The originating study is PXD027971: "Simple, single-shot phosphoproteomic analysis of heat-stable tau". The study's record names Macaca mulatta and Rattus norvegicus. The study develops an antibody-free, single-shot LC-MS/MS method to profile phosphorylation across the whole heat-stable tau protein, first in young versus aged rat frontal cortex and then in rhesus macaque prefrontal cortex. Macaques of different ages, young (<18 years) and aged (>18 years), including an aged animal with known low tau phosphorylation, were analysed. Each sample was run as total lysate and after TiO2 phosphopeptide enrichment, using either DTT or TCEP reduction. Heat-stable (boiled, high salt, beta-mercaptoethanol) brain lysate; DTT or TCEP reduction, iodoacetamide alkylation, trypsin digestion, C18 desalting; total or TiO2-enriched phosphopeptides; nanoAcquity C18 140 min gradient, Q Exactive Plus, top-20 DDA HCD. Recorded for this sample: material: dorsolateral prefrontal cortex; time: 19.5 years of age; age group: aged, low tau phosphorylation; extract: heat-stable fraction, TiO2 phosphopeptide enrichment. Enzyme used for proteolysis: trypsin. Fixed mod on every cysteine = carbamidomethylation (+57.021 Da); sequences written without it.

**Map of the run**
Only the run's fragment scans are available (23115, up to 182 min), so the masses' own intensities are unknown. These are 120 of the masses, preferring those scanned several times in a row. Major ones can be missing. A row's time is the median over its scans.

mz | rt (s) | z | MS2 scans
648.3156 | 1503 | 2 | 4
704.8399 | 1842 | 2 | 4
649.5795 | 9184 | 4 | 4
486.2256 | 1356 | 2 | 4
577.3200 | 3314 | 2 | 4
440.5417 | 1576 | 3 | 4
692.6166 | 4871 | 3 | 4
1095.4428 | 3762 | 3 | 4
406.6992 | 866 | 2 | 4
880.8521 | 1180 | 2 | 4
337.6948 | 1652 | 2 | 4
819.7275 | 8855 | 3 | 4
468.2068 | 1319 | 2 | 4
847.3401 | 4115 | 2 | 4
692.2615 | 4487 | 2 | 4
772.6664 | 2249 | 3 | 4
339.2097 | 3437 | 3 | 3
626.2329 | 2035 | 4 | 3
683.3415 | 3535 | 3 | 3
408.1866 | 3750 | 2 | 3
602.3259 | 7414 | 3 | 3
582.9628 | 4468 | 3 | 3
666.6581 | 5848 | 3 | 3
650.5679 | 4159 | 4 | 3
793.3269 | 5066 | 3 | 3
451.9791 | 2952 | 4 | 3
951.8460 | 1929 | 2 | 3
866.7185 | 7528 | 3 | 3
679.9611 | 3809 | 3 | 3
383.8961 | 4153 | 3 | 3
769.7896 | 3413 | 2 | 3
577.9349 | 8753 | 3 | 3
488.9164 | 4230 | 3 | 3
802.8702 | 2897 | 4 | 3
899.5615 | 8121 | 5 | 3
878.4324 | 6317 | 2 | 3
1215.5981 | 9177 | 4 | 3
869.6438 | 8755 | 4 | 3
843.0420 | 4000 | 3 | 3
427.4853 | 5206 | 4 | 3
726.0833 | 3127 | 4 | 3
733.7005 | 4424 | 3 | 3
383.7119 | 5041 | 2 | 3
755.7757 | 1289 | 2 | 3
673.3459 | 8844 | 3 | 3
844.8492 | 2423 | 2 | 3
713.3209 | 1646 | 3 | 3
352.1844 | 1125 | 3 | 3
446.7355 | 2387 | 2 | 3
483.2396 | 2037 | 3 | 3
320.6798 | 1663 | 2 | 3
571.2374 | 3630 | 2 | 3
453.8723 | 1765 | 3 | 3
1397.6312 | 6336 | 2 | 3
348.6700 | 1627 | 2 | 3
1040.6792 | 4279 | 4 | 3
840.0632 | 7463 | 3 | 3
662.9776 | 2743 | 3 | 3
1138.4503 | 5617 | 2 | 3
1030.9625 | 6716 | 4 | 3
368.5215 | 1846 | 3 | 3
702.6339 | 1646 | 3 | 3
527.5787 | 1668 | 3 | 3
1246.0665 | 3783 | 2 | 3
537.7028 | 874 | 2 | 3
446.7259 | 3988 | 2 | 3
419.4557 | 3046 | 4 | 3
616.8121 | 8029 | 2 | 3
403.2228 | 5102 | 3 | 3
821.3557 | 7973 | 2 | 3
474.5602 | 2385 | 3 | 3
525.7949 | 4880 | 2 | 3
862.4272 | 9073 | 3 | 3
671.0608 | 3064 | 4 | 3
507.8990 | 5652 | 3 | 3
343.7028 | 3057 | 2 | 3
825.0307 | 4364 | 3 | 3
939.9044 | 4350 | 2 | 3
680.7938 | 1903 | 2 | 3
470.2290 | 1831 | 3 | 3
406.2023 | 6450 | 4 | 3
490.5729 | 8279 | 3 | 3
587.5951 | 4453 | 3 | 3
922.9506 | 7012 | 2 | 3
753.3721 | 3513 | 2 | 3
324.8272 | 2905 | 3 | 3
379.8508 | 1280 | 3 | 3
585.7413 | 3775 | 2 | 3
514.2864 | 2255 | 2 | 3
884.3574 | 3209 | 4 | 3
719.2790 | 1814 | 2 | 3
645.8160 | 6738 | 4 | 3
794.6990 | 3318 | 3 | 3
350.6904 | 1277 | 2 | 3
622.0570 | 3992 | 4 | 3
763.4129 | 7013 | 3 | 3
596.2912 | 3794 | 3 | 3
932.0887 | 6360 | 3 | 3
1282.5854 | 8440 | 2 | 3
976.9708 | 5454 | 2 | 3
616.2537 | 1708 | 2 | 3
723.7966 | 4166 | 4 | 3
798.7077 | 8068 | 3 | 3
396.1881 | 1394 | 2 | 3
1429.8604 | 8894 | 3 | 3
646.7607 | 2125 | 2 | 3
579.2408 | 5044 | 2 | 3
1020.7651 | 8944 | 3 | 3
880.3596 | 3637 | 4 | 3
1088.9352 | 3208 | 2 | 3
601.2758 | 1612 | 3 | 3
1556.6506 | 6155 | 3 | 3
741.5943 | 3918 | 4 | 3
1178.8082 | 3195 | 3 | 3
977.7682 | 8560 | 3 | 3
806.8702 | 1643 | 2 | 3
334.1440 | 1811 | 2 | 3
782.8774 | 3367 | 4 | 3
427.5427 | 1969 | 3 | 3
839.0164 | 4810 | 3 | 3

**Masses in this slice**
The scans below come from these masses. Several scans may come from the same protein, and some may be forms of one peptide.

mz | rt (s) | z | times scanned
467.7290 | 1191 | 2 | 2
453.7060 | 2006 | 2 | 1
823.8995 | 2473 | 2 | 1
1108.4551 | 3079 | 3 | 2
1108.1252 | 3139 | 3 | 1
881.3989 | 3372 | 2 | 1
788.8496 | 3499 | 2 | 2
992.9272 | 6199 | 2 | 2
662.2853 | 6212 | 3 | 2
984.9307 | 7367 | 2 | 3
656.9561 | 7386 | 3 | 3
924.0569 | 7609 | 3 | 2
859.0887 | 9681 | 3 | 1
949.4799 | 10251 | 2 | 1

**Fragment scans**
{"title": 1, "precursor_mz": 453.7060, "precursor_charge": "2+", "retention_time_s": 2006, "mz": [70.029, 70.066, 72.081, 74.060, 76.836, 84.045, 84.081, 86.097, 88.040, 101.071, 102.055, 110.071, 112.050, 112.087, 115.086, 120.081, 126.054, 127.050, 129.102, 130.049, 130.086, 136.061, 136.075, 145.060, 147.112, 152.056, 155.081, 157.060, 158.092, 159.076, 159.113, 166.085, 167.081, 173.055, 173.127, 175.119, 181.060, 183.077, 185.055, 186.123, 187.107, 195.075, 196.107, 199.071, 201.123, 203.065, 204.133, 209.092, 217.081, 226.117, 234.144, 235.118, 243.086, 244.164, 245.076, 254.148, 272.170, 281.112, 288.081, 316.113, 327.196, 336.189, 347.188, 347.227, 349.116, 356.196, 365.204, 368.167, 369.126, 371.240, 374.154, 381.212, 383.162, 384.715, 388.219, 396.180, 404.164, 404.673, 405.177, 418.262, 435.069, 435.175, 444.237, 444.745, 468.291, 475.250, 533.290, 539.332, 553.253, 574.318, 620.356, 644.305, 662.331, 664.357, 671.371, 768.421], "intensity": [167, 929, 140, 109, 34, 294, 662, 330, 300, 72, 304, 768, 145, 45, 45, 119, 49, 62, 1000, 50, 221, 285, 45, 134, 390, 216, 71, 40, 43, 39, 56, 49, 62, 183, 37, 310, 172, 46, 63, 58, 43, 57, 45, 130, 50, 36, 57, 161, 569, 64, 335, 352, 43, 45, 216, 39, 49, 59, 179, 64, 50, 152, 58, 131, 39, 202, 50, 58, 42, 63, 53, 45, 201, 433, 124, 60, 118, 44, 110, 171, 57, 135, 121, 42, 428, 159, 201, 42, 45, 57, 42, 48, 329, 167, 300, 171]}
Putative IDs:
  DEEDALSK: very high
From: peptidylprolyl isomerase (FKBP15, A0A1D5R3B5)
Ion assignments:
84.045: imm. E-H2O
84.081: imm. K-NH3
86.097: imm. L/I
88.040: a1
102.055: imm. E
129.102: y1-H2O
130.086: y1-NH3
147.112: y1
201.123: y4-NH3 2+
217.081: a2
234.144: y2
245.076: b2
316.113: internal EDA
347.227: y3
418.262: y4
533.290: y5
662.331: y6
Likely interfering peptide: HPPVSPSGK [z=2] - y2 204.133, b2 235.118, y4 388.219, y5 475.250, y6 574.318, y7 671.371, y8 768.421

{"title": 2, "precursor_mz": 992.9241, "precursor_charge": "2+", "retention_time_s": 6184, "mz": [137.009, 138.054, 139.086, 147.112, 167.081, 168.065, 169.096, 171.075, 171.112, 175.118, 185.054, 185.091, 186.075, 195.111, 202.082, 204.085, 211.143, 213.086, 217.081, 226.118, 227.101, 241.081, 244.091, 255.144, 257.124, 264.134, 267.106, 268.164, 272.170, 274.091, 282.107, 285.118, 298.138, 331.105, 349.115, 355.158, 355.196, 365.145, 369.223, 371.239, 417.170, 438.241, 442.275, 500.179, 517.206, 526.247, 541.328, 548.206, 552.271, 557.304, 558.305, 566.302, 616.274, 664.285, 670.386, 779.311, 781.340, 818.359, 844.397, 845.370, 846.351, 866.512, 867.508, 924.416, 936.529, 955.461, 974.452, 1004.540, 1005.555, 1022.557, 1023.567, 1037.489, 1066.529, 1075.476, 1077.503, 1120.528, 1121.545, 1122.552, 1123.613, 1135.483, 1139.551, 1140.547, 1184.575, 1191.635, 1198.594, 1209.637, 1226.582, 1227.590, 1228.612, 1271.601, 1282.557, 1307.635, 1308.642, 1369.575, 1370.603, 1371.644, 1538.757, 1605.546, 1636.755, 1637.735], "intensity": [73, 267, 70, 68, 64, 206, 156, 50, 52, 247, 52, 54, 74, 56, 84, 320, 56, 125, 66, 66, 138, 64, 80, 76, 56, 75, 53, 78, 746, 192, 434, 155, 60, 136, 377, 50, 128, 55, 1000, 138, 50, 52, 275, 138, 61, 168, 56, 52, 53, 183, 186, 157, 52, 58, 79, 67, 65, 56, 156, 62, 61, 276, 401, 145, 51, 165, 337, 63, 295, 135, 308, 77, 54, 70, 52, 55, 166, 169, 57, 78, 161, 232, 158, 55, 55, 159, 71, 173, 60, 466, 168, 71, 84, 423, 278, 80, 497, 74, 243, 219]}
Putative IDs:
  NSM[Oxidation]PAVSFLDQDQS[Phospho]PPR: very high
From: Rho GTPase-activating protein 32 (ARHGAP32, A0A5F8AFZ7)
Ion assignments:
175.118: y1
185.054: b2-NH3
202.082: b2
255.144: y2-NH3
268.164: internal PAV
272.170: y2
285.118: b3-CH4SO
331.105: b3-H2O
349.115: b3
355.196: internal PAVS
369.223: y3
438.241: y4-H3PO4
500.179: b5-NH3
517.206: b5
566.302: y5-H3PO4
616.274: b6
664.285: y5
779.311: y6
924.416: y8-H3PO4
1037.489: y9-H3PO4
1135.483: y9
1184.575: y10-H3PO4
1271.601: y11-H3PO4
1282.557: y10
1369.575: y11
1538.757: y14-H3PO4
1636.755: y14

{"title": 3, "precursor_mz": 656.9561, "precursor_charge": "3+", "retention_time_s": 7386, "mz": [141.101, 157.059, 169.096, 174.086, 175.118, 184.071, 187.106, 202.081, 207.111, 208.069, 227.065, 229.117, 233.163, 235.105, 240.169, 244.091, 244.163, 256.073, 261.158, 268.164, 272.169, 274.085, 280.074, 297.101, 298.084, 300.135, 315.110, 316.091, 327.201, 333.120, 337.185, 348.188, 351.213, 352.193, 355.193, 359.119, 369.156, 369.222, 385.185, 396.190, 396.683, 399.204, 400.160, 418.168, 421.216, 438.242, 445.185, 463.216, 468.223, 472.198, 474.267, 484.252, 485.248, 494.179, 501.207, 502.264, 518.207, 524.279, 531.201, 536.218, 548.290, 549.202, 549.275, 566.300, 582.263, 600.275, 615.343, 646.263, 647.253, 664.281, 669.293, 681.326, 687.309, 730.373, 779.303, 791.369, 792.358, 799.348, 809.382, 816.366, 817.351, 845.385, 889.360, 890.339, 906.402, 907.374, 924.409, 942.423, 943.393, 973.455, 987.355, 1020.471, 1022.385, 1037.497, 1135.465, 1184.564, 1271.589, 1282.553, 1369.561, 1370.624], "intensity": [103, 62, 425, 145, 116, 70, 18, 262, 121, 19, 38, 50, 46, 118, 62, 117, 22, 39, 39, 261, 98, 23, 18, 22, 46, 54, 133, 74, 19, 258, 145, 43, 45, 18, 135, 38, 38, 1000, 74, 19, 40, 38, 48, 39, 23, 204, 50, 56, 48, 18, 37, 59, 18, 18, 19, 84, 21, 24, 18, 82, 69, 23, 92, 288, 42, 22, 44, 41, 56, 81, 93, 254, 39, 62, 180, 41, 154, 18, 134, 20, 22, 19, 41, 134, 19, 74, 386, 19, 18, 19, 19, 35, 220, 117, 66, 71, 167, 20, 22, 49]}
Against scan 2, this peptide measures about 15.99 Da lighter. Recurring here: scan 2's b2, y1, y2, y3, y5, y6, y9 and y11. Moved by the same mass: that scan's b3 to 333.120, b5 to 501.207, b6 to 600.275.
Putative IDs:
  NSMPAVSFLDQDQS[Phospho]PPR: very high
From: Rho GTPase-activating protein 32 (ARHGAP32, A0A5F8AFZ7)
Ion assignments:
141.101: internal PA-CO
169.096: internal PA
174.086: a2
175.118: y1
184.071: b2-H2O
187.106: internal VS
202.081: b2
207.111: internal SF-CO
229.117: internal LD
233.163: internal FL-CO
235.105: internal SF
244.091: internal DQ
261.158: internal FL
268.164: internal PAV
272.169: y2
300.135: internal MPA
315.110: b3-H2O
316.091: b3-NH3
333.120: b3
348.188: internal SFL
351.213: y3-H2O
352.193: y3-NH3
355.193: internal PAVS
359.119: internal DQD
369.222: y3
399.204: internal MPAV
438.242: y4-H3PO4
463.216: internal SFLD
472.198: internal LDQD
501.207: b5
502.264: internal PAVSF
518.207: y4-H2O
536.218: y4
566.300: y5-H3PO4
582.263: b6-H2O
600.275: b6
615.343: internal PAVSFL
646.263: y5-H2O
647.253: y5-NH3
664.281: y5
669.293: b7-H2O
681.326: y6-H3PO4
687.309: b7
779.303: y6
809.382: y7-H3PO4
816.366: b8-H2O
817.351: b8-NH3
890.339: y7-NH3
924.409: y8-H3PO4
1022.385: y8
1037.497: y9-H3PO4
1135.465: y9
1184.564: y10-H3PO4
1271.589: y11-H3PO4
1369.561: y11

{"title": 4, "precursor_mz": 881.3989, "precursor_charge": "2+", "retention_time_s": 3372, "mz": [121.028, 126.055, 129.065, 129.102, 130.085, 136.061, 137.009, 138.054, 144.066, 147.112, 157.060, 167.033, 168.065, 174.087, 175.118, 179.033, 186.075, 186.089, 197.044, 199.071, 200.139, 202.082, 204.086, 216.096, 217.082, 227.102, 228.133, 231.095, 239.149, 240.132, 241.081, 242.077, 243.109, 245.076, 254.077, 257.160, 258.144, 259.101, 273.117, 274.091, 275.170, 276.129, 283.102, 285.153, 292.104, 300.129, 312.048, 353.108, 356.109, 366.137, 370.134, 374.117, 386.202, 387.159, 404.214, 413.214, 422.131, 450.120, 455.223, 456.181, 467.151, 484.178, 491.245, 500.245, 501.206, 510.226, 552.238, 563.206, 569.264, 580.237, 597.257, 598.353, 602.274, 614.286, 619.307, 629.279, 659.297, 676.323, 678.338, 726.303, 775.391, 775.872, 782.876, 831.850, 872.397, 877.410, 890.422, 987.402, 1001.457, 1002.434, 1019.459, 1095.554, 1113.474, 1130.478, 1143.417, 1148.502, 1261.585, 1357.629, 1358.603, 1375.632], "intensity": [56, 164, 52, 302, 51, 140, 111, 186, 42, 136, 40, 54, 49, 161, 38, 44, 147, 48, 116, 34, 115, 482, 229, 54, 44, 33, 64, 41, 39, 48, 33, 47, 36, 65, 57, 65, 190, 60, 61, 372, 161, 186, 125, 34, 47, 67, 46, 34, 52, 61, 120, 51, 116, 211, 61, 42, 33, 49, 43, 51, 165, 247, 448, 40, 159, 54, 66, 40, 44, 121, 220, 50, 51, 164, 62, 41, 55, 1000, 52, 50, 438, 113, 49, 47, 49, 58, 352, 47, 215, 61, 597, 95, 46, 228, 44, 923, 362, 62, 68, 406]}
Putative IDs:
  NSGQNLEEDVGQSEQK: very high
From: GrpE protein homolog (GRPEL1, F6PNE3)
Ion assignments:
129.102: y1-H2O
130.085: y1-NH3
147.112: y1
174.087: a2
186.089: internal GQ
199.071: internal SE-H2O
200.139: internal NL-CO
202.082: b2
216.096: internal QS
217.082: internal SE
228.133: internal NL
242.077: b3-NH3
243.109: internal QN
245.076: internal ED
257.160: y2-H2O
258.144: y2-NH3
259.101: b3
273.117: internal SGQ
275.170: y2
285.153: internal VGQ
300.129: internal GQN
356.109: internal EED-H2O
370.134: b4-NH3
374.117: internal EED
386.202: y3-H2O
387.159: b4
404.214: y3
413.214: internal GQNL
484.178: b5-NH3
491.245: y4
501.206: b5
510.226: y9 2+
597.257: b6-NH3
602.274: y5-NH3
614.286: b6
619.307: y5
659.297: y6-NH3
676.323: y6
726.303: b7-NH3
775.391: y7
872.397: precursor-H2O 2+
890.422: y8
987.402: b9
1001.457: y9-H2O
1002.434: y9-NH3
1019.459: y9
1130.478: y10-H2O
1148.502: y10
1261.585: y11
1357.629: y12-H2O
1375.632: y12

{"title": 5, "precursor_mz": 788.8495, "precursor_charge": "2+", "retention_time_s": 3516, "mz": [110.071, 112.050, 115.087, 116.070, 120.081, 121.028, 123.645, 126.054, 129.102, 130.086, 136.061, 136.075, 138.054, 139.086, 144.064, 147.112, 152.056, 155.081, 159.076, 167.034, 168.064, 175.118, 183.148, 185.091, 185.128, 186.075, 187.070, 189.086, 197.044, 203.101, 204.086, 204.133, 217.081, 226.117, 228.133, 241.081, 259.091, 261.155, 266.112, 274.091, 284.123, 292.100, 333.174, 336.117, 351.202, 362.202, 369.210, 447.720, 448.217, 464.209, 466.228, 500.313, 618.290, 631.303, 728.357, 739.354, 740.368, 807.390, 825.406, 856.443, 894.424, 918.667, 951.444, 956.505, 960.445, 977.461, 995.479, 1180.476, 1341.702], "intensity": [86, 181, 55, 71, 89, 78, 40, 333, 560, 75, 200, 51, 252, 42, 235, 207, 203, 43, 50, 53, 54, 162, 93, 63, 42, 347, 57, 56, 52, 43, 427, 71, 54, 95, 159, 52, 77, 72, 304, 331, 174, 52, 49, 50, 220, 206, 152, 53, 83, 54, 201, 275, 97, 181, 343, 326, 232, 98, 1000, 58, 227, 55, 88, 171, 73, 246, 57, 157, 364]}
Putative IDs:
  EGPLSTS[Phospho]PPPGDTGGK: very high
From: RUN and SH3 domain containing 1 (RUSC1, A0A5F7ZWS8)
Ion assignments:
129.102: y1-H2O
130.086: y1-NH3
147.112: y1
159.076: a2
187.070: b2
204.133: y2
261.155: y3
266.112: b3-H2O
284.123: b3
362.202: y4
447.720: y10-H3PO4 2+
464.209: internal PPPGD
466.228: b5-H2O
631.303: y7
728.357: y8
807.390: y9-H2O
825.406: y9
894.424: y10-H3PO4
995.479: y11-H3PO4
1180.476: y12

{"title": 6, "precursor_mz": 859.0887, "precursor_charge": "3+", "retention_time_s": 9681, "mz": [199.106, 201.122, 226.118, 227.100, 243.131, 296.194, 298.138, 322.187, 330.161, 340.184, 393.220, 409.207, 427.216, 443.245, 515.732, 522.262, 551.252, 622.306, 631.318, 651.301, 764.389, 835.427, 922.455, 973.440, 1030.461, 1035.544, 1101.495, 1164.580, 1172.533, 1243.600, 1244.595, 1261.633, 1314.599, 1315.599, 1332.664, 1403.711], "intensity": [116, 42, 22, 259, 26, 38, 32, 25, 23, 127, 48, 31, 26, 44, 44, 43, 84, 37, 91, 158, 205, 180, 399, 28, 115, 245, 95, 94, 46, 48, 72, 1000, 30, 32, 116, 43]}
Putative IDs:
  LSLESEGAGEGAAAAPELSALEEAFR: very high
From: Tubulin polymerization-promoting protein (TPPP, F6YD17)
Ion assignments:
199.106: internal PE-CO
201.122: b2
227.100: internal PE
243.131: internal LE
296.194: b3-H2O
298.138: internal APE
322.187: y2
330.161: internal SLE
340.184: internal PEL
393.220: y3
409.207: y7-H2O 2+
427.216: internal PELS
443.245: b4
522.262: y4
622.306: y11-H2O 2+
631.318: y11 2+
651.301: y5
764.389: y6
835.427: y7
922.455: y8
973.440: b10
1030.461: b11
1035.544: y9
1101.495: b12
1164.580: y10
1172.533: b13
1244.595: y11-NH3
1261.633: y11
1314.599: b15
1315.599: b15 M+1
1332.664: y12
1403.711: y13

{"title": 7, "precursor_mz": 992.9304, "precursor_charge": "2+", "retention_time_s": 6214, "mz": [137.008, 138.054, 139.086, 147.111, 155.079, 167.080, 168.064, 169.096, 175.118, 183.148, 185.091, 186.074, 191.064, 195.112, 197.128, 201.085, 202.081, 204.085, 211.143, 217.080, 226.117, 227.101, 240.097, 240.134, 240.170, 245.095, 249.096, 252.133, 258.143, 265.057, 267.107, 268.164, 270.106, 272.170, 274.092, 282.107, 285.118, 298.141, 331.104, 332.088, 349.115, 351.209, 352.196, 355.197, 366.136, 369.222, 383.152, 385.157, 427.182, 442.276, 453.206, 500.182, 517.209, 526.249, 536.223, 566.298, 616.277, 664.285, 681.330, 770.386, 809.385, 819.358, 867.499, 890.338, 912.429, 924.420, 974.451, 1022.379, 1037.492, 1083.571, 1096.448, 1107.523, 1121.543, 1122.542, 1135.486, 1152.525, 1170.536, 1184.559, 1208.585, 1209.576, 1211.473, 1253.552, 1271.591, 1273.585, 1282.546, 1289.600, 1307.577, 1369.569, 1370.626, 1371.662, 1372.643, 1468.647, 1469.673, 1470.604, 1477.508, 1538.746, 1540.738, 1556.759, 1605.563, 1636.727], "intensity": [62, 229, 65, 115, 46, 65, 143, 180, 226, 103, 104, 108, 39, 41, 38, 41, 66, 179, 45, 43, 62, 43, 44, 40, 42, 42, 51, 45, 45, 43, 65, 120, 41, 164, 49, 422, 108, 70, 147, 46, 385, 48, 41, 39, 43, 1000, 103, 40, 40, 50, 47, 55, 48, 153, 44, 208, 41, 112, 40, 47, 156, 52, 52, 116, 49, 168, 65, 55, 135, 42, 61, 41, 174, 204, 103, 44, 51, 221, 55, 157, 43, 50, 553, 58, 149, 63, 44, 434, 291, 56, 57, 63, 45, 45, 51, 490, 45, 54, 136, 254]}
The same precursor as scan 2. The peaks in common include that scan's y1, y2, y3, y5, y9, y10, y11 and y14.
Putative IDs:
  NSM[Oxidation]PAVSFLDQDQS[Phospho]PPR: very high
From: Rho GTPase-activating protein 32 (ARHGAP32, A0A5F8AFZ7)
Ion assignments:
169.096: internal PA
175.118: y1
195.112: internal PP
202.081: b2
240.134: internal AVS-H2O
245.095: internal M[Oxidation]P
258.143: internal AVS
265.057: internal S[Phospho]P
268.164: internal PAV
272.170: y2
285.118: b3-CH4SO
331.104: b3-H2O
332.088: b3-NH3
349.115: b3
352.196: y3-NH3
355.197: internal PAVS
369.222: y3
453.206: b5-CH4SO
500.182: b5-NH3
517.209: b5
536.223: y4
566.298: y5-H3PO4
616.277: b6
664.285: y5
681.330: y6-H3PO4
809.385: y7-H3PO4
890.338: y7-NH3
924.420: y8-H3PO4
1022.379: y8
1037.492: y9-H3PO4
1135.486: y9
1184.559: y10-H3PO4
1271.591: y11-H3PO4
1282.546: y10
1369.569: y11
1468.647: y12
1538.746: y14-H3PO4
1636.727: y14

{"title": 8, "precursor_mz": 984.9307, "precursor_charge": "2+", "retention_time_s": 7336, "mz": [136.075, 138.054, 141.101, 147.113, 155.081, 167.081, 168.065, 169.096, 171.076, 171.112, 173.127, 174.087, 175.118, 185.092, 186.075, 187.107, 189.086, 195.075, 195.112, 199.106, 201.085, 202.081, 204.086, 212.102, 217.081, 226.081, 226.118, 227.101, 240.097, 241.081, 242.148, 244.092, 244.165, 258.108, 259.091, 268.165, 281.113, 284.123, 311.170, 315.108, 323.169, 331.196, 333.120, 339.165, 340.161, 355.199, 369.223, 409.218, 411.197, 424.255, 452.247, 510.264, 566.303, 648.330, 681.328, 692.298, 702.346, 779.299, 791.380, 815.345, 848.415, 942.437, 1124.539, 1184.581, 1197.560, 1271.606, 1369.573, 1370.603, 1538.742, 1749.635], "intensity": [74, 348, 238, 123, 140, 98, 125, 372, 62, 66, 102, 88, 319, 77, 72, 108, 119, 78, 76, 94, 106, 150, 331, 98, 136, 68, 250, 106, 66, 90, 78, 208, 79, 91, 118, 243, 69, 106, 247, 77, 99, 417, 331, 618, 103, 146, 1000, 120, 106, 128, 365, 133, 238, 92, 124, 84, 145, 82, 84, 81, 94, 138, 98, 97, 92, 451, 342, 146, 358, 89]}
The same neutral mass as scan 3, at another charge. Shared peaks include that scan's b2, b3, y1, y3, y6 and y11.
Putative IDs:
  NSMPAVSFLDQDQS[Phospho]PPR: very high
From: Rho GTPase-activating protein 32 (ARHGAP32, A0A5F8AFZ7)
Ion assignments:
174.087: a2
175.118: y1
202.081: b2
268.165: internal PAV
315.108: b3-H2O
333.120: b3
369.223: y3
566.303: y5-H3PO4
681.328: y6-H3PO4
779.299: y6
1271.606: y11-H3PO4
1369.573: y11
1538.742: y14-H3PO4

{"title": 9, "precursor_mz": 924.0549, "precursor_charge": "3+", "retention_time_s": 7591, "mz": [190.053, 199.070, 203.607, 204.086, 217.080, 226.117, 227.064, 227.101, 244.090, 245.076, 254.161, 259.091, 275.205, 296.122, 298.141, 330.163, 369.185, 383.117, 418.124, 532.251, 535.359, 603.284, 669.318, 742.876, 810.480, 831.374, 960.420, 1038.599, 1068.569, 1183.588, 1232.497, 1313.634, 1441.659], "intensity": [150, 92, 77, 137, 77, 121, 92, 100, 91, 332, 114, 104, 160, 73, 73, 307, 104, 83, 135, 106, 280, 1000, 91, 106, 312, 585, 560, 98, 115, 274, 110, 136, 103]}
Putative IDs:
  RPDYAPMESS[Phospho]DEEDEEFQFIKK: low
  RPDYAPMES[Phospho]SDEEDEEFQFIKK: low
From: Microfibril associated protein 1 (MFAP1, G7MX16)
Ion assignments for the leading candidate:
199.070: internal ES-H2O
217.080: internal ES
227.064: internal DE-H2O
245.076: internal DE
254.161: b2
259.091: internal EE
275.205: y2
369.185: b3
532.251: b4
535.359: y4
603.284: b5
810.480: y6
831.374: b7
960.420: b8
1068.569: y8
1183.588: y9
1441.659: y11

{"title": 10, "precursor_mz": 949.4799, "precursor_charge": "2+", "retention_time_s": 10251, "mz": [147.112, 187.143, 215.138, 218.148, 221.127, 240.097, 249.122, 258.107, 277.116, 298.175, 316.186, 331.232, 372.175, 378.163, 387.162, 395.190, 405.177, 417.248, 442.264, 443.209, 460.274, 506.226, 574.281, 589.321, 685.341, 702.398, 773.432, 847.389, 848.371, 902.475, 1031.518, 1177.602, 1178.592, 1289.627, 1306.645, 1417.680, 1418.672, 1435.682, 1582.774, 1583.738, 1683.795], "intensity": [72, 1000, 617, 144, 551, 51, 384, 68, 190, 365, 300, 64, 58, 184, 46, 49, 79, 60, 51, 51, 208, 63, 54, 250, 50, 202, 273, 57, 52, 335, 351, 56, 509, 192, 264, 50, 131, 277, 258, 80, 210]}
Putative IDs:
  TITFEQFQ[Deamidated]EALEELAK: very high
From: Tubulin polymerization-promoting protein (TPPP, F6YD17)
Ion assignments:
147.112: y1
187.143: a2
215.138: b2
218.148: y2
221.127: internal TF-CO
240.097: internal EQ-H2O
249.122: internal TF
258.107: internal EQ
277.116: internal FE
298.175: b3-H2O
316.186: b3
331.232: y3
372.175: internal LEE
378.163: internal TFE
387.162: internal FEQ-H2O
405.177: internal FEQ
442.264: y4-H2O
443.209: internal Q[Deamidated]EAL
460.274: y4
574.281: b5-H2O
589.321: y5
702.398: y6
773.432: y7
902.475: y8
1031.518: y9
1178.592: y10
1289.627: y11-NH3
1306.645: y11
1417.680: y12-H2O
1418.672: y12-NH3
1435.682: y12
1582.774: y13
1683.795: y14

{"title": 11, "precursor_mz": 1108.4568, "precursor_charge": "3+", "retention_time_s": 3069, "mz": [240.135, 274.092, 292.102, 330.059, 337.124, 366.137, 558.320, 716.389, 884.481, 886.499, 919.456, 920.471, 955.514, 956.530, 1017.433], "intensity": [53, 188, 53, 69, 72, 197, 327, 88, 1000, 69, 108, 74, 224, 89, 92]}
Putative IDs: unassigned

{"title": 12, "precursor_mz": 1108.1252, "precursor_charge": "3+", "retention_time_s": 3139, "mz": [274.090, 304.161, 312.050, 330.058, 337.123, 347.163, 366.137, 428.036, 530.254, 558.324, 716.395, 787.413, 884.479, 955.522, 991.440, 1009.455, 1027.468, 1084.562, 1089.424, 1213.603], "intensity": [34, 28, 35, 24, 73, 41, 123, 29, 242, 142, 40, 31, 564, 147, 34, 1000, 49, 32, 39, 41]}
Putative IDs:
  AKKPEEES[Phospho]ESSEEGS[Phospho]ESEEEAPAGTPSQVK: very low
  AKKPEEESES[Phospho]SEEGS[Phospho]ESEEEAPAGTPSQVK: very low
  AKKPEEESESS[Phospho]EEGS[Phospho]ESEEEAPAGTPSQVK: very low
  AKKPEEES[Phospho]ESSEEGSES[Phospho]EEEAPAGTPSQVK: very low
From: Treacle ribosome biogenesis factor 1 (TCOF1, A0A5F8AIZ1), if the peptide is right
Ion assignments for the leading candidate:
558.324: y5
716.395: y7
884.479: y9
955.522: y10
1084.562: y11
1213.603: y12

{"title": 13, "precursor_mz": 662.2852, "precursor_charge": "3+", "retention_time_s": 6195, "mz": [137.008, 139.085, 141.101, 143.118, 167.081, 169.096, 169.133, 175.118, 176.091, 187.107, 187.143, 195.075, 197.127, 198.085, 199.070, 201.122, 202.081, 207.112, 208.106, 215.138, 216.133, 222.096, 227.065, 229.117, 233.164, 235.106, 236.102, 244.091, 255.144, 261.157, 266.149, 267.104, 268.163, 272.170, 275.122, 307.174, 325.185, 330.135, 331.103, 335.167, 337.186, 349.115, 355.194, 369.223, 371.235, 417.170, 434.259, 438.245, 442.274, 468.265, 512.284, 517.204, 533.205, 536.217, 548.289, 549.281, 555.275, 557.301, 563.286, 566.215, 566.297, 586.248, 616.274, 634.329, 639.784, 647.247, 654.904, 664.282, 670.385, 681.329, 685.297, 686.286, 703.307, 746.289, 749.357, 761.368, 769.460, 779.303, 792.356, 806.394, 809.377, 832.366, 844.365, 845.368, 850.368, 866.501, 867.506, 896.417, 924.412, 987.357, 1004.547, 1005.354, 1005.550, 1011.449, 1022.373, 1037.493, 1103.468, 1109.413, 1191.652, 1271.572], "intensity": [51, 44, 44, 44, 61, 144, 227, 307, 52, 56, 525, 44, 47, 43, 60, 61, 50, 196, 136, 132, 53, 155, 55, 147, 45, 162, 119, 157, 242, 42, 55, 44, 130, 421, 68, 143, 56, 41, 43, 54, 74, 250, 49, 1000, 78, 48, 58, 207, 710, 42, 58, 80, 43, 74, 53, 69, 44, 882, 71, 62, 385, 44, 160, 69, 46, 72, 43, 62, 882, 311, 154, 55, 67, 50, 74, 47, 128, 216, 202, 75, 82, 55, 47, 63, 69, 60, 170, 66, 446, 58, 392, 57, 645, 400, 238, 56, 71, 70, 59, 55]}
Same neutral mass as scan 2, at another charge and at about the same time. Recurring here: that scan's b3, b5, b6, y1, y2, y3, y5 and y6.
Putative IDs:
  NSM[Oxidation]PAVSFLDQDQS[Phospho]PPR: very high
From: Rho GTPase-activating protein 32 (ARHGAP32, A0A5F8AFZ7)
Ion assignments:
175.118: y1
202.081: b2
255.144: y2-NH3
268.163: internal PAV
272.170: y2
331.103: b3-H2O
349.115: b3
355.194: internal PAVS
369.223: y3
438.245: y4-H3PO4
517.204: b5
536.217: y4
566.297: y5-H3PO4
616.274: b6
647.247: y5-NH3
664.282: y5
681.329: y6-H3PO4
685.297: y11 2+
686.286: b7-NH3
703.307: b7
779.303: y6
809.377: y7-H3PO4
832.366: b8-H2O
850.368: b8
924.412: y8-H3PO4
1005.354: y8-NH3
1022.373: y8
1037.493: y9-H3PO4

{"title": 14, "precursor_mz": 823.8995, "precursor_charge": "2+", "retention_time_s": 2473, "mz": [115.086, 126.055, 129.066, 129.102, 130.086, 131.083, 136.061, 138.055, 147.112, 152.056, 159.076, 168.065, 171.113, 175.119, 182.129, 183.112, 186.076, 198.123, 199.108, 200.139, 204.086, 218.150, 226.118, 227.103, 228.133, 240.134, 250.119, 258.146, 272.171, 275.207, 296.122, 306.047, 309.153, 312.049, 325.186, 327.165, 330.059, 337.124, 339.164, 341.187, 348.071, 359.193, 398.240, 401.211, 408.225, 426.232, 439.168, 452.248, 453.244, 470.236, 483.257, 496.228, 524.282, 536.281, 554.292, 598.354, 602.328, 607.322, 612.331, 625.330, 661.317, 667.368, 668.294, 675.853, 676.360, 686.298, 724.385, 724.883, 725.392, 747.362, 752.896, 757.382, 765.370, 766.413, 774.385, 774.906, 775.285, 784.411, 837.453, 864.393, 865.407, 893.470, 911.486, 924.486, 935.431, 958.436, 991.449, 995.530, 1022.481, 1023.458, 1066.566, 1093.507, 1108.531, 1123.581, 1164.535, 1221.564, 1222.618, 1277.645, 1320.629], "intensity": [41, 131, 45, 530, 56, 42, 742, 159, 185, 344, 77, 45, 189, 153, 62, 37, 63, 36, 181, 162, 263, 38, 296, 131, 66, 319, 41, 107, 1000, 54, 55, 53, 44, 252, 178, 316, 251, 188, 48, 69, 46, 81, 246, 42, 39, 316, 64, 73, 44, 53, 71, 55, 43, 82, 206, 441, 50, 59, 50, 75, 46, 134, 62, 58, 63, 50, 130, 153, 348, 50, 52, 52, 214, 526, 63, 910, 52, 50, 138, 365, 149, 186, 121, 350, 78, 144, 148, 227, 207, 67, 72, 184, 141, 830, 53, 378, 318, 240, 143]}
Putative IDs:
  TPQVGAASAPAKES[Phospho]PR: very high
From: Treacle ribosome biogenesis factor 1 (TCOF1, A0A5F8AIZ1)
Ion assignments:
129.066: internal GA
131.083: internal AS-CO
159.076: internal AS
171.113: a2
175.119: y1
198.123: internal PQ-CO
199.108: b2
200.139: internal AK
226.118: internal PQ
228.133: internal QV
240.134: internal APA
258.146: internal KE
272.171: y2
309.153: b3-H2O
325.186: internal PQV
327.165: b3
341.187: y3-H3PO4
398.240: a4
408.225: b4-H2O
426.232: b4
439.168: y3
453.244: internal PQVGA
470.236: y4-H3PO4
483.257: b5
524.282: internal PQVGAA
536.281: b6-H2O
554.292: b6
607.322: b7-H2O
625.330: b7
675.853: y14-H3PO4 2+
676.360: y14-H3PO4 2+ M+1
724.385: y15-H3PO4 2+
724.883: y15-H3PO4 2+ M+1
766.413: y7-H3PO4
774.906: precursor-H3PO4 2+
837.453: y8-H3PO4
864.393: y7
924.486: y9-H3PO4
935.431: y8
995.530: y10-H3PO4
1022.481: y9
1066.566: y11-H3PO4
1093.507: y10
1123.581: y12-H3PO4
1164.535: y11
1221.564: y12
1277.645: b14-H3PO4
1320.629: y13

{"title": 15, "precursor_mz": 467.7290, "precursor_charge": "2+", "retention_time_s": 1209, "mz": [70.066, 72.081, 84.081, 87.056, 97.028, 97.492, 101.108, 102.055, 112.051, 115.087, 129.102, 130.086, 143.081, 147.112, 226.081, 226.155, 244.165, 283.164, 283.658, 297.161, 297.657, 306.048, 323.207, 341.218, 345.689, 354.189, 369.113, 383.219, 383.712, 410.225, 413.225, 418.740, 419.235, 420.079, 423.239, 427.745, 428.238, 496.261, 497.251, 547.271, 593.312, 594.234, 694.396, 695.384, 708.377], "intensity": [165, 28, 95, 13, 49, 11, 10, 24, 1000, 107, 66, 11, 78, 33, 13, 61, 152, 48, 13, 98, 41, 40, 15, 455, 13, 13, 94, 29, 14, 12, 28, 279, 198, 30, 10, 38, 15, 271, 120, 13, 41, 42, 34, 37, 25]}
Putative IDs:
  AANRT[Phospho]PPK: very high
From: Tubulin polymerization-promoting protein (TPPP, F6YD17)
Ion assignments:
70.066: imm. P
84.081: imm. K-NH3
87.056: imm. N
101.108: imm. K
115.087: a2
129.102: y1-H2O
130.086: y1-NH3
143.081: b2
147.112: y1
226.155: y2-H2O
244.165: y2
297.161: b6-H3PO4 2+
323.207: y3-H2O
341.218: y3
345.689: b7-H3PO4 2+
383.219: y7-H3PO4 2+
413.225: b4
418.740: precursor-H3PO4 2+
496.261: b5-H3PO4
593.312: b6-H3PO4
594.234: b5
694.396: y6-H3PO4

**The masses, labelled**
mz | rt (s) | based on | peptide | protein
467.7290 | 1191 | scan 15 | AANRT[Phospho]PPK | TPPP
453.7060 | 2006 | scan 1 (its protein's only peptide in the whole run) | DEEDALSK | FKBP15 (rests on one peptide)
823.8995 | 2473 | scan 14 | TPQVGAASAPAKES[Phospho]PR | TCOF1
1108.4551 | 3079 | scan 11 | unlabelled | -
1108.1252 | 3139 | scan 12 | AKKPEEES[Phospho]ESSEEGS[Phospho]ESEEEAPAGTPSQVK (only a guess) | TCOF1, if the peptide is right
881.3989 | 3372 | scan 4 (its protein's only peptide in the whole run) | NSGQNLEEDVGQSEQK | GRPEL1 (rests on one peptide)
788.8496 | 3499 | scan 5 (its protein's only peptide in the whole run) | EGPLSTS[Phospho]PPPGDTGGK | RUSC1 (rests on one peptide)
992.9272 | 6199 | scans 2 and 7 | NSM[Oxidation]PAVSFLDQDQS[Phospho]PPR | ARHGAP32
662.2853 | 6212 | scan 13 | NSM[Oxidation]PAVSFLDQDQS[Phospho]PPR | ARHGAP32
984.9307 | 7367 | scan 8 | NSMPAVSFLDQDQS[Phospho]PPR | ARHGAP32
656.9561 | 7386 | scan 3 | NSMPAVSFLDQDQS[Phospho]PPR | ARHGAP32
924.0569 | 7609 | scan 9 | RPDYAPMESS[Phospho]DEEDEEFQFIKK (site uncertain) | MFAP1
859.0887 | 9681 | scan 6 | LSLESEGAGEGAAAAPELSALEEAFR | TPPP
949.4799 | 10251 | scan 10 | TITFEQFQ[Deamidated]EALEELAK | TPPP

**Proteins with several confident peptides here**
- Scans 6, 10 and 15: 3 peptides of Tubulin polymerization-promoting protein (TPPP, F6YD17). These scans cover residues 10-17, 31-56 and 110-125 of its 219 residues.